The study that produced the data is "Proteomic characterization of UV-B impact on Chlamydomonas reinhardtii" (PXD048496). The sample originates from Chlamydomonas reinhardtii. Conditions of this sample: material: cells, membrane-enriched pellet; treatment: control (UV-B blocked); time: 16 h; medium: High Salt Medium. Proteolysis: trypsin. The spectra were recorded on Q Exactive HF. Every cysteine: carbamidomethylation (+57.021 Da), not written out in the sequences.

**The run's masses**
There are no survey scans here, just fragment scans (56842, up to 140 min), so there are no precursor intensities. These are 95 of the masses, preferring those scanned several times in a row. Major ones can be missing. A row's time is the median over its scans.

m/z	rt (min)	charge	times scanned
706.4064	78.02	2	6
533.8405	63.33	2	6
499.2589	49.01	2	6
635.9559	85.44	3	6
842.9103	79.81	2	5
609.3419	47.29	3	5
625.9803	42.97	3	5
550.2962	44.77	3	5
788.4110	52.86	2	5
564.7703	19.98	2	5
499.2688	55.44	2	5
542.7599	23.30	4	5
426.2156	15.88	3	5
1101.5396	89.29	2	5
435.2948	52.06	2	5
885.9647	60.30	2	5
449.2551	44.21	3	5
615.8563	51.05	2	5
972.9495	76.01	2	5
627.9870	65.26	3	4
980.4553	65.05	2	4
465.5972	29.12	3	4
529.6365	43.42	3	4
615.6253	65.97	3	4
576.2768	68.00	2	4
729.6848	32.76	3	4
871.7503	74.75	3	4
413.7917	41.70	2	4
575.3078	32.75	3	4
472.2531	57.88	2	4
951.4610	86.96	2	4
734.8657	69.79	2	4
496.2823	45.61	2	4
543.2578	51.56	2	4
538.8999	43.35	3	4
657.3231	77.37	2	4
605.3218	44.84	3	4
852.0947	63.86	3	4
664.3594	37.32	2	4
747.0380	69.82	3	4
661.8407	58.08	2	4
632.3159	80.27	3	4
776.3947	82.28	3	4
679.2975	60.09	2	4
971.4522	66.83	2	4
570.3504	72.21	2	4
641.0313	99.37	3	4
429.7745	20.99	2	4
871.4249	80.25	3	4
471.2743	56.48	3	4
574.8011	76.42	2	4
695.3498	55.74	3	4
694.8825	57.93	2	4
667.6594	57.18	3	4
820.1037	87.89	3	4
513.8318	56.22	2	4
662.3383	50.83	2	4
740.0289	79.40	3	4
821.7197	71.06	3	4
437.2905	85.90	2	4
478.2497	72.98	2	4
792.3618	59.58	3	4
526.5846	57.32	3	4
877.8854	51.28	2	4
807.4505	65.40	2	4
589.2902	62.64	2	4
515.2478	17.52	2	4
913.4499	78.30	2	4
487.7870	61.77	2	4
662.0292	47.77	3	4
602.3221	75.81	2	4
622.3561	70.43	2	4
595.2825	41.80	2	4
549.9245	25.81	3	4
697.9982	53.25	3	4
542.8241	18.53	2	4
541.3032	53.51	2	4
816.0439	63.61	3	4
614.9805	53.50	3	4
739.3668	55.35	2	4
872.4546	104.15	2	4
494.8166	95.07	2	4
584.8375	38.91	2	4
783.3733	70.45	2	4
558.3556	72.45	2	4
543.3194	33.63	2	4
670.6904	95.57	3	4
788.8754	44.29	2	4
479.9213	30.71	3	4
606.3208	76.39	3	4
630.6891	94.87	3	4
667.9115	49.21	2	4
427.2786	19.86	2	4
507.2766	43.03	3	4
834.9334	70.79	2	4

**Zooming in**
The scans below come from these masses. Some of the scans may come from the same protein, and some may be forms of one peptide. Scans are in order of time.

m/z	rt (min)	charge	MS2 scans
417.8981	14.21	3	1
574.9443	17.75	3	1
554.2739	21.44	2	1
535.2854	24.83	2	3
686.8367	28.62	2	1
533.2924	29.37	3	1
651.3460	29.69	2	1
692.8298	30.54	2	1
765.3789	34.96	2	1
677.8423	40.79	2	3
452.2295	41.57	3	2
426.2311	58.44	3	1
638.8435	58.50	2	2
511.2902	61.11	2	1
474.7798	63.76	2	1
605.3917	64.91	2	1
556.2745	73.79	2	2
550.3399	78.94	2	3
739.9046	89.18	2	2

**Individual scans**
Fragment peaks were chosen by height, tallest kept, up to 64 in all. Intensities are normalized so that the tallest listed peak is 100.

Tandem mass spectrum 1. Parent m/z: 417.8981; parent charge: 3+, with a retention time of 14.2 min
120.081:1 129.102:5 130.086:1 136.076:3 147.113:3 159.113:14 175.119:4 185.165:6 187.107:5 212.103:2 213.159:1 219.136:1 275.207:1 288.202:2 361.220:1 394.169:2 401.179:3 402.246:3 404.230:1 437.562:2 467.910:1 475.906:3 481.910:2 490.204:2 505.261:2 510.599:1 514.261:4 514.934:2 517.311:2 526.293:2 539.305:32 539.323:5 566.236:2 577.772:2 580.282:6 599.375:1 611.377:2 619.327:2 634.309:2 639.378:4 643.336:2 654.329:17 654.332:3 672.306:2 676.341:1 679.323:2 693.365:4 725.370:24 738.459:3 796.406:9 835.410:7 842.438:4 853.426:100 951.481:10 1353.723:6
Interpretation: SVLVGAADHNLR
How sure: almost certain
Assignments: {"175.119": "y1", "288.202": "y2", "402.246": "y3", "539.305": "y4", "654.332": "y5", "725.370": "y6", "796.406": "y7", "853.426": "y8", "187.107": "b2", "835.410": "y8-H2O", "159.113": "a2", "185.165": "internal-VL-CO", "213.159": "internal-VL"}

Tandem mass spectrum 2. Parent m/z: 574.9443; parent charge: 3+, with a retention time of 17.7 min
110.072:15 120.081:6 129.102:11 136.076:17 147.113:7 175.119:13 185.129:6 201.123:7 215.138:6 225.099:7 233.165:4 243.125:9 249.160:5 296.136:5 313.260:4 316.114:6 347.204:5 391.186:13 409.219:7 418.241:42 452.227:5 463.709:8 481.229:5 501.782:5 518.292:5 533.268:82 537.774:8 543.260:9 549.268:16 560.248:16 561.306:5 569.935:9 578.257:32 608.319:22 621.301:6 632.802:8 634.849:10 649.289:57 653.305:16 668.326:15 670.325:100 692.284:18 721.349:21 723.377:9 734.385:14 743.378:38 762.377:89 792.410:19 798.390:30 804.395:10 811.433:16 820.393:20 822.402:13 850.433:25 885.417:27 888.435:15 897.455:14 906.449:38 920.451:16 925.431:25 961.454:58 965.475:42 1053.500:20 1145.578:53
Interpretation: [Gln->pyro-Glu]-QELSHALYQHDAATR
How sure: almost certain
Assignments: {"175.119": "y1", "347.204": "y3", "418.241": "y4", "533.268": "y5", "670.325": "y6", "798.390": "y7", "961.454": "y8", "481.229": "y8^2", "537.774": "y9^2", "1145.578": "y10", "578.257": "b5", "649.289": "b6", "762.377": "b7", "925.431": "b8", "1053.500": "b9", "653.305": "b11^2", "391.186": "y7-NH3^2", "632.802": "y11-H2O^2", "560.248": "b5-H2O", "621.301": "a6", "734.385": "a7", "185.129": "internal-AL", "201.123": "internal-LS", "225.099": "internal-SH", "296.136": "internal-SHA", "409.219": "internal-LSHA", "110.072": "immonium H", "136.076": "immonium Y"}

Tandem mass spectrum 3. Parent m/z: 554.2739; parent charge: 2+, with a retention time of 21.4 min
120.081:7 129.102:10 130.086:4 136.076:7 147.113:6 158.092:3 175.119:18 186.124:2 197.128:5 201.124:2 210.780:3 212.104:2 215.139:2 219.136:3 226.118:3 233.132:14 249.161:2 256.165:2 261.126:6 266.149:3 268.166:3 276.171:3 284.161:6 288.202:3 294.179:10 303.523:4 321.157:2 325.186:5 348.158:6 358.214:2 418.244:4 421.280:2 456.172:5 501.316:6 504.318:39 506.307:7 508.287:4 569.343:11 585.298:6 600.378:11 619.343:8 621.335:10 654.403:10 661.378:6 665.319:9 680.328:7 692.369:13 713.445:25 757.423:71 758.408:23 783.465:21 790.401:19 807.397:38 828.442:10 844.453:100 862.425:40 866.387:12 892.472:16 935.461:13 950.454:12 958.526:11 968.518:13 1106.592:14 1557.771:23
Interpretation: TAQDADAFLR
How sure: highly likely
Assignments: {"175.119": "y1", "288.202": "y2", "506.307": "y4", "621.335": "y5", "692.369": "y6", "807.397": "y7", "935.461": "y8", "158.092": "y1-NH3", "418.244": "y3-NH3", "120.081": "immonium F"}

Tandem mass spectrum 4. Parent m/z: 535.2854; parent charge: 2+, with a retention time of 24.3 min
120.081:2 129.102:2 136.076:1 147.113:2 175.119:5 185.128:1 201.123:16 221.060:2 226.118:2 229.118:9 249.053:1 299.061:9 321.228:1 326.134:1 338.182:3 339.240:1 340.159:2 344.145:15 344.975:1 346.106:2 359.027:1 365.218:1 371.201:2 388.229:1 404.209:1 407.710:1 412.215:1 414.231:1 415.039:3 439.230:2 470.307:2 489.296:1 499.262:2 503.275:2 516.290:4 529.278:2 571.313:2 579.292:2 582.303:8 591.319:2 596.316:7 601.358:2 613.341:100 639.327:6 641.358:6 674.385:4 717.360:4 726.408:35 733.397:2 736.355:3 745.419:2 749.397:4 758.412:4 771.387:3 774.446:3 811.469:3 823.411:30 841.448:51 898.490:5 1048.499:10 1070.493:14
Interpretation: DLDLPQNVR
How sure: almost certain
Assignments: {"175.119": "y1", "388.229": "y3", "516.290": "y4", "613.341": "y5", "841.448": "y7", "229.118": "b2", "344.145": "b3", "371.201": "y3-NH3", "499.262": "y4-NH3", "596.316": "y5-NH3", "326.134": "b3-H2O", "201.123": "a2", "226.118": "internal-PQ", "340.159": "internal-PQN", "439.230": "internal-PQNV"}

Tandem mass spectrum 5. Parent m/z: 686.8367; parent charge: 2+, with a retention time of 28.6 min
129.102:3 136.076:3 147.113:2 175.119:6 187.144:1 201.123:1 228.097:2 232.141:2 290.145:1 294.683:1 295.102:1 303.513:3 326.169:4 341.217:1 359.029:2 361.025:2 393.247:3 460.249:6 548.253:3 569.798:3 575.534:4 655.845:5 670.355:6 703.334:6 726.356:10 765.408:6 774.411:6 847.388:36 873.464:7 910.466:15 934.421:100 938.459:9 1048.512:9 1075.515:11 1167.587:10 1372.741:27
Interpretation: [Gln->pyro-Glu]-QITISGSQDAVDR
How sure: almost certain
Assignments: {"175.119": "y1", "290.145": "y2", "460.249": "y4", "703.334": "y6", "847.388": "y8", "934.421": "y9", "326.169": "b3", "201.123": "internal-IS"}

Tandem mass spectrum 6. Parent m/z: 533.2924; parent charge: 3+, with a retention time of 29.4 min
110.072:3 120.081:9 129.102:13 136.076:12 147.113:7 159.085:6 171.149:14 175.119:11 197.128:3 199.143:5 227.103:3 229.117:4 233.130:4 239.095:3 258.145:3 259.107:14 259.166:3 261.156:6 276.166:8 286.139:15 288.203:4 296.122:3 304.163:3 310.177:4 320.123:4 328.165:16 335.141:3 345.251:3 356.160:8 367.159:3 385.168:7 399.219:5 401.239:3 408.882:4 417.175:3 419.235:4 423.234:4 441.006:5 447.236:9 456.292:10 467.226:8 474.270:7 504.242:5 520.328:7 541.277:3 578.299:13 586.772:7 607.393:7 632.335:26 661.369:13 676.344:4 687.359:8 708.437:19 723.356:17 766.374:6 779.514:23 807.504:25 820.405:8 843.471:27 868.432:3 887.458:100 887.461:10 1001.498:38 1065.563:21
Interpretation: VVGEVINPETIHYK
How sure: almost certain
Assignments: {"147.113": "y1", "310.177": "y2", "447.236": "y3", "661.369": "y5", "887.461": "y7", "1001.498": "y8", "199.143": "b2", "129.102": "y1-H2O", "171.149": "a2", "110.072": "immonium H", "136.076": "immonium Y"}

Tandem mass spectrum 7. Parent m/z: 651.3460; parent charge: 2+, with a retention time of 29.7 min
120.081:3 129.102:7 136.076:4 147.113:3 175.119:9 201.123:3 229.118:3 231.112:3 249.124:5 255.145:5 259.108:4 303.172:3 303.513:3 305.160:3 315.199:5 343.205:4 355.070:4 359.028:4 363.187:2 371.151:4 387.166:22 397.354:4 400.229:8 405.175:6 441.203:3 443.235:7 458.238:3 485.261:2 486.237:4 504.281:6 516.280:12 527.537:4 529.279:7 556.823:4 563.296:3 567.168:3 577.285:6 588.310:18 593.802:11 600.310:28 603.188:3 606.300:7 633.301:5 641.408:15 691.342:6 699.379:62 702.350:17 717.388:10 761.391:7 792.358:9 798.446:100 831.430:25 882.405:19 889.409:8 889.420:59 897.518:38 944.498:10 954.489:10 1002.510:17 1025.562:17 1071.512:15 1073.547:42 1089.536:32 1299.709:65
Interpretation: EFQVVVAEGAPR
How sure: almost certain
Assignments: {"175.119": "y1", "343.205": "y3", "400.229": "y4", "529.279": "y5", "600.310": "y6", "699.379": "y7", "798.446": "y8", "897.518": "y9", "1025.562": "y10", "405.175": "b3", "255.145": "y2-NH3", "504.281": "y10-H2O^2", "259.108": "b2-H2O", "387.166": "b3-H2O", "486.237": "b4-H2O", "249.124": "a2", "120.081": "immonium F"}

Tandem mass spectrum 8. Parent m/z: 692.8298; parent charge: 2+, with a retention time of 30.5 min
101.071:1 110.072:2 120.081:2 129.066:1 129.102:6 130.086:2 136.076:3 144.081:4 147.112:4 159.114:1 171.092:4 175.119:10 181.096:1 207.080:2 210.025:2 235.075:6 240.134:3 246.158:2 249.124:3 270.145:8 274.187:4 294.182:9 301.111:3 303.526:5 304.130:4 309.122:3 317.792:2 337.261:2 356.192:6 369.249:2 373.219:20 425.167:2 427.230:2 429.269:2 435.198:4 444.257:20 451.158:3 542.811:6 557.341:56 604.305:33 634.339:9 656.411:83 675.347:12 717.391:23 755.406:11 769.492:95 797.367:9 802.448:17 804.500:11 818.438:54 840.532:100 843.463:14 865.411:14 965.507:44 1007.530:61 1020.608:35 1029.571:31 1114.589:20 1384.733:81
Interpretation: M[Oxidation]SGQFTISDLNR
How sure: almost certain
Assignments: {"175.119": "y1", "604.305": "y5", "717.391": "y6", "818.438": "y7", "965.507": "y8", "235.075": "b2", "207.080": "a2", "101.071": "immonium Q", "120.081": "immonium F"}
Probable co-eluting peptide: AGDGPM[Oxidation]ALVLAPTR, 2+, precursor 692.87. Ions: b2 129.066, y3 373.219, y4 444.257, y5 557.341, y6 656.411, y7 769.492, y8 840.532

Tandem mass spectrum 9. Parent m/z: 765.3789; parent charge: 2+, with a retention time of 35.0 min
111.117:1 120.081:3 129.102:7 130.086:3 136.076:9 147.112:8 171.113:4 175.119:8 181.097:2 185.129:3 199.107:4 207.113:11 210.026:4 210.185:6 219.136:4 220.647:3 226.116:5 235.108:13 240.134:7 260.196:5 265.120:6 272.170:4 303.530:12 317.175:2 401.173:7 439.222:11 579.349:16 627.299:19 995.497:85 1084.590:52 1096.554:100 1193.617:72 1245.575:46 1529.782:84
Interpretation: AYTPTSDDVGYVLK at M+1
How sure: almost certain
Assignments: {"147.112": "y1", "260.196": "y2", "579.349": "y5", "995.497": "y9", "1096.554": "y10", "1193.617": "y11", "235.108": "b2", "129.102": "y1-H2O", "130.086": "y1-NH3", "207.113": "a2", "171.113": "internal-TP-CO", "181.097": "internal-TP-H2O", "199.107": "internal-TP", "265.120": "internal-YT", "136.076": "immonium Y"}

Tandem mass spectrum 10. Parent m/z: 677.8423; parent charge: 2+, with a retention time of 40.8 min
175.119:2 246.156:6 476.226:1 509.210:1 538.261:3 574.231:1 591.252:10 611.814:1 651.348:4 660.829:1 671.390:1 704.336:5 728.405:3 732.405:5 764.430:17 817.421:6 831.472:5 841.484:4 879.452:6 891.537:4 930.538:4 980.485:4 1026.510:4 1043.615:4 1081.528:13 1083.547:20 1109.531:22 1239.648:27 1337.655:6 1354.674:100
Interpretation: DRGFDLIYEAR
How sure: almost certain
Assignments: {"175.119": "y1", "246.156": "y2", "538.261": "y4", "651.348": "y5", "764.430": "y6", "879.452": "y7", "1083.547": "y9", "1239.648": "y10", "476.226": "b4", "591.252": "b5", "704.336": "b6", "817.421": "b7", "980.485": "b8", "1109.531": "b9", "611.814": "y10-NH3^2", "574.231": "b5-NH3", "1081.528": "a9", "1354.674": "prec"}

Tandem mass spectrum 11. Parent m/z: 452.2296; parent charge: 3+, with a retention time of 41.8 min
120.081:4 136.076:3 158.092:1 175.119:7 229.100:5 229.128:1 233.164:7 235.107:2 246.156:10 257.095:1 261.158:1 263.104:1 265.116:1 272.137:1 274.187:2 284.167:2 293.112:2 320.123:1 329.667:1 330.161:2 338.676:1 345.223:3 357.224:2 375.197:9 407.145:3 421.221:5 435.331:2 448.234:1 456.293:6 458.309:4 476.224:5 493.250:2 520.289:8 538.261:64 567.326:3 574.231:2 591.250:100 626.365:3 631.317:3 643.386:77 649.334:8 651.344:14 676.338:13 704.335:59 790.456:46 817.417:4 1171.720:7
The same neutral mass as scan 10, in a different charge state. Shared peaks include that scan's b4, b5, b6, b7, y1, y2, y4 and y5.
Interpretation: DRGFDLIYEAR
How sure: almost certain
Assignments: {"175.119": "y1", "246.156": "y2", "375.197": "y3", "538.261": "y4", "651.344": "y5", "272.137": "b2", "476.224": "b4", "591.250": "b5", "704.335": "b6", "817.417": "b7", "158.092": "y1-NH3", "229.128": "y2-NH3", "676.338": "a6", "235.107": "internal-FD-CO", "263.104": "internal-FD", "265.116": "internal-YE-CO", "293.112": "internal-YE", "320.123": "internal-GFD", "120.081": "immonium F", "136.076": "immonium Y"}

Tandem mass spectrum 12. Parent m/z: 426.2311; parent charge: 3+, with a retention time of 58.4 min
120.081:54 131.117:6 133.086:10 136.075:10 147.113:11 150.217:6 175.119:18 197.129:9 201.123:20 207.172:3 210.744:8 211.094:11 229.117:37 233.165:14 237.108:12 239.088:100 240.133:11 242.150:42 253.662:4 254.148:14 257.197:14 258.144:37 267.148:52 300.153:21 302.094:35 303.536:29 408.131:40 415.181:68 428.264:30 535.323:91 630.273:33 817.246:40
Interpretation: IDADLDVFIQK
How sure: almost certain
Assignments: {"147.113": "y1", "535.323": "y4", "229.117": "b2", "300.153": "b3", "415.181": "b4", "258.144": "y2-NH3", "201.123": "a2", "120.081": "immonium F"}

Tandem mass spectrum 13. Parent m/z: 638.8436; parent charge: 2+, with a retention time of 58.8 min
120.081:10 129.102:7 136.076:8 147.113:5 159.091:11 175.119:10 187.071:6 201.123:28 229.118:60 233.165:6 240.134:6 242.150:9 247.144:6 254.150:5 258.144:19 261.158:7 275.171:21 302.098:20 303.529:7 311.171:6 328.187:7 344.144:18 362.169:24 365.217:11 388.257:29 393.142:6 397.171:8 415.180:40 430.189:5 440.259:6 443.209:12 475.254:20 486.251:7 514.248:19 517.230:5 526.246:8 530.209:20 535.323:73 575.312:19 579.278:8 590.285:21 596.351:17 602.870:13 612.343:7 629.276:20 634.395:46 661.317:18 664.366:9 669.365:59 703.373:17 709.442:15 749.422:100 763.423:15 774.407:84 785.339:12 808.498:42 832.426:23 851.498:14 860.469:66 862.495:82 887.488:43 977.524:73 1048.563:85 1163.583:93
The same neutral mass as scan 12, at another charge and at about the same time. Recurring here: that scan's b2, b4, y1 and y4.
Interpretation: IDADLDVFIQK
How sure: almost certain
Assignments: {"147.113": "y1", "275.171": "y2", "388.257": "y3", "535.323": "y4", "634.395": "y5", "749.422": "y6", "862.495": "y7", "977.524": "y8", "1048.563": "y9", "1163.583": "y10", "229.118": "b2", "415.180": "b4", "129.102": "y1-H2O", "258.144": "y2-NH3", "397.171": "b4-H2O", "201.123": "a2", "187.071": "internal-DA", "233.165": "internal-FI-CO", "242.150": "internal-IQ", "247.144": "internal-VF", "261.158": "internal-FI", "302.098": "internal-DAD", "328.187": "internal-LDV", "344.144": "internal-DLD", "362.169": "internal-DVF", "475.254": "internal-LDVF", "120.081": "immonium F"}

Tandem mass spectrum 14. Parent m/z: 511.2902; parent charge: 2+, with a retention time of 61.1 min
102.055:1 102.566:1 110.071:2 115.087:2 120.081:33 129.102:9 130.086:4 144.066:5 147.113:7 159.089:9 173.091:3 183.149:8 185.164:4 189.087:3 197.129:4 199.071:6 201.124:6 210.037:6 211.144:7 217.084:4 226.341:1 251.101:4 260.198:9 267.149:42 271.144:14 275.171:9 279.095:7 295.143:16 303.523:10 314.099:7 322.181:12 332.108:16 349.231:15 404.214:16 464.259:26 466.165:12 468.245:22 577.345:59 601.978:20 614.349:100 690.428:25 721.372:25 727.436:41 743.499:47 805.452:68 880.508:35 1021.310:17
Interpretation: FFLPLEGAK
How sure: almost certain
Assignments: {"147.113": "y1", "275.171": "y3", "404.214": "y4", "614.349": "y6", "727.436": "y7", "295.143": "b2", "129.102": "y1-H2O", "130.086": "y1-NH3", "201.124": "y2-NH3", "267.149": "a2", "468.245": "internal-PLEGA", "102.055": "immonium E", "120.081": "immonium F"}
Probable co-eluting peptide: DTDILAAFR, 2+, precursor 511.27. Ions: b2 217.084, b3 332.108, y4 464.259, y5 577.345, y6 690.428, y7 805.452

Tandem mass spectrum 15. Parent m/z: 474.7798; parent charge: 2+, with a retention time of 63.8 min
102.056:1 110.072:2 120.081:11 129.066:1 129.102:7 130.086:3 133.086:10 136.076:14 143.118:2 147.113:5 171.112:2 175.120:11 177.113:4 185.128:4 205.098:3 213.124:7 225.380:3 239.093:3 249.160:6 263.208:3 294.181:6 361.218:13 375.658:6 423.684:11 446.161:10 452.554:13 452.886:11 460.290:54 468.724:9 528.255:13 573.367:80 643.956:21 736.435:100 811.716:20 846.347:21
Interpretation: [Acetyl]-AVYLVSVR
How sure: almost certain
Assignments: {"175.120": "y1", "361.218": "y3", "460.290": "y4", "573.367": "y5", "736.435": "y6", "213.124": "b2", "185.128": "a2", "136.076": "immonium Y"}

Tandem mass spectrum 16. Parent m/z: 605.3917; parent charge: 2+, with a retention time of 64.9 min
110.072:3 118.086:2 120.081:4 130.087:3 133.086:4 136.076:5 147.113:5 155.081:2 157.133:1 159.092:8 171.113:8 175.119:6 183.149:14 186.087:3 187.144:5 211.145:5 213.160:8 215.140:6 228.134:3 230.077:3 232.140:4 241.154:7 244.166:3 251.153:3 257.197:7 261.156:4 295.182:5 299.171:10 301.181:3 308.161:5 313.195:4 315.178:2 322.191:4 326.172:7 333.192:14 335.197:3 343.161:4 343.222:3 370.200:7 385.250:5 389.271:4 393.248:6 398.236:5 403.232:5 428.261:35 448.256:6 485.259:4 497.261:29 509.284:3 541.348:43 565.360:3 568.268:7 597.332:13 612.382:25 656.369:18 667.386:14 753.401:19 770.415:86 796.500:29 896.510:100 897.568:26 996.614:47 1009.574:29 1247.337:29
Interpretation: VLVTAIGLGLPR at M+1
How sure: almost certain
Assignments: {"175.119": "y1", "385.250": "y3", "612.382": "y6", "796.500": "y8", "897.568": "y9", "996.614": "y10", "213.160": "b2"}

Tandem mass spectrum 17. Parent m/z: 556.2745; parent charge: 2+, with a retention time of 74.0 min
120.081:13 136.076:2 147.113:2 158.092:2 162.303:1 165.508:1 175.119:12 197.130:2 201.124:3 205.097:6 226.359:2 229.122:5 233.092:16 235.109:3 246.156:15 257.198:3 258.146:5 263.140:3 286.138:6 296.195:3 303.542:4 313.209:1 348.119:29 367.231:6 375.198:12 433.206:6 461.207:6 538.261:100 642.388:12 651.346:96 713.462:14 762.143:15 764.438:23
Relative to scan 11, the neutral mass is about 243.13 Da lighter. Shared peaks include scan 11's y1, y2, y3, y4 and y5. Shifted by that mass: that scan's b4 to 233.092 (b2 here), b5 to 348.119 (b3 here), b6 to 461.207 (b4 here).
Interpretation: [Formyl]-GFDLIYEAR
How sure: highly likely
Assignments: {"175.119": "y1", "246.156": "y2", "375.198": "y3", "538.261": "y4", "651.346": "y5", "233.092": "b2", "348.119": "b3", "461.207": "b4", "158.092": "y1-NH3", "205.097": "a2", "433.206": "a4", "120.081": "immonium F", "136.076": "immonium Y"}

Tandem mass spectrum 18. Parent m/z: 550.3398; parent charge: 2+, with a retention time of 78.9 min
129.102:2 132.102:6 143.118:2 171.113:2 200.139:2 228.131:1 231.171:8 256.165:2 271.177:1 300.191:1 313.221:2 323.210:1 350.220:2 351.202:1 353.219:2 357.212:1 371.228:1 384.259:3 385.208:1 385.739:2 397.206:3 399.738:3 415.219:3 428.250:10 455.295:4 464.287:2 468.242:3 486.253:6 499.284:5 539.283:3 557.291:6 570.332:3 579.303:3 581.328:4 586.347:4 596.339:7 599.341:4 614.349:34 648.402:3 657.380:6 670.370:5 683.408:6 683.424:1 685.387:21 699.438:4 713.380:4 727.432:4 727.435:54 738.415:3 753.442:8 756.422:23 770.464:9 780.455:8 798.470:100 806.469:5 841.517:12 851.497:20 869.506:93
Interpretation: AKLDSVLAAVL
How sure: almost certain
Assignments: {"132.102": "y1", "231.171": "y2", "200.139": "b2", "313.221": "b3", "428.250": "b4", "614.349": "b6", "727.435": "b7", "798.470": "b8", "399.738": "b8^2", "869.506": "b9", "596.339": "b6-H2O", "780.455": "b8-H2O", "851.497": "b9-H2O", "699.438": "a7", "841.517": "a9", "143.118": "internal-AV-CO", "171.113": "internal-AV", "256.165": "internal-LAA", "300.191": "internal-SVL", "357.212": "internal-KLD", "371.228": "internal-SVLA", "415.219": "internal-LDSV"}

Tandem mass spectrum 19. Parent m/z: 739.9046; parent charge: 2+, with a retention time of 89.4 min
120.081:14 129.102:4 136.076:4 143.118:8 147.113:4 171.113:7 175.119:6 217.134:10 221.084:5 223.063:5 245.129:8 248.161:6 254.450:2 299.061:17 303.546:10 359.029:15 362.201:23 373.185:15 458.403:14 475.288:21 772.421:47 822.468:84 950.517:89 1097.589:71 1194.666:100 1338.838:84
Interpretation: GLNPFQSLFLNTK
How sure: almost certain
Assignments: {"147.113": "y1", "248.161": "y2", "362.201": "y3", "475.288": "y4", "822.468": "y7", "950.517": "y8", "1097.589": "y9", "1194.666": "y10", "171.113": "b2", "129.102": "y1-H2O", "143.118": "a2", "217.134": "internal-PF-CO", "245.129": "internal-PF", "373.185": "internal-PFQ", "120.081": "immonium F"}

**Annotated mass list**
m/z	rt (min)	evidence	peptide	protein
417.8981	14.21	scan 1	SVLVGAADHNLR	Pre-mRNA-processing factor 19 (A8I9S6)
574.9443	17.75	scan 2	[Gln->pyro-Glu]-QELSHALYQHDAATR	Pre-mRNA-processing factor 19 (A8I9S6)
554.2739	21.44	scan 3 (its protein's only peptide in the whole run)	TAQDADAFLR	Carboxypeptidase (A0A2K3CS44) (rests on one peptide)
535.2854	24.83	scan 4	DLDLPQNVR	PSBQ
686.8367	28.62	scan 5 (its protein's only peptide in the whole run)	[Gln->pyro-Glu]-QITISGSQDAVDR	Circadian RNA-binding protein CHLAMY 1 subunit C1 (Q6RBZ1) (rests on one peptide)
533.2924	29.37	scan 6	VVGEVINPETIHYK	rpoC1
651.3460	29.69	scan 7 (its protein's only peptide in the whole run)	EFQVVVAEGAPR	Translation initiation factor eIF2B subunit beta (A0A2K3CTN2) (rests on one peptide)
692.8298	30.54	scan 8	M[Oxidation]SGQFTISDLNR	rpoC1
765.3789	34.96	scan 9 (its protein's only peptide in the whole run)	AYTPTSDDVGYVLK at M+1	Endonuclease/exonuclease/phosphatase domain-containing protein (A8JFP4) (rests on one peptide)
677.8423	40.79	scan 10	DRGFDLIYEAR	PSBQ
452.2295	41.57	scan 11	DRGFDLIYEAR	PSBQ
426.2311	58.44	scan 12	IDADLDVFIQK	PSBQ
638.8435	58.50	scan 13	IDADLDVFIQK	PSBQ
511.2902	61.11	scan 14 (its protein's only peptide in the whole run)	FFLPLEGAK	Nucleosome assembly protein (A0A2K3E1Q3) (rests on one peptide)
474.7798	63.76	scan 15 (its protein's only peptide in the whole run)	[Acetyl]-AVYLVSVR	Endonuclease/exonuclease/phosphatase domain-containing protein (A8JFP4) (rests on one peptide)
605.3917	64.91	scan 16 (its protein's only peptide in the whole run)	VLVTAIGLGLPR at M+1	RanBP-type and C3HC4-type zinc finger-containing protein 1 (A0A2K3DAB9) (rests on one peptide)
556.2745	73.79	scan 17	[Formyl]-GFDLIYEAR	PSBQ
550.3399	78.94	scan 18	AKLDSVLAAVL	PSBQ
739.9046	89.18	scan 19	GLNPFQSLFLNTK	rpoC1

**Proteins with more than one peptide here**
- Scans 1 and 2: 2 peptides of Pre-mRNA-processing factor 19 (CHLRE_02g073650v5, A8I9S6). These scans cover residues 99-113 and 485-496 of its 503 residues.
- Scans 4, 10, 11, 12, 13, 17 and 18: 5 peptides of Oxygen-evolving enhancer protein 3, chloroplastic (PSBQ, P12852). These scans cover residues 65-84, 108-118 and 189-199 of its 199 residues.
- Scans 6, 8 and 19: 3 peptides of DNA-directed RNA polymerase subunit (rpoC1, A0A218N8D6). These scans cover residues 171-183, 247-260 and 1444-1455 of its 1932 residues.
- Scans 9 and 15: 2 peptides of Endonuclease/exonuclease/phosphatase domain-containing protein (CHLRE_11g475900v5, A8JFP4). These scans cover residues 2-9 and 151-164 of its 573 residues.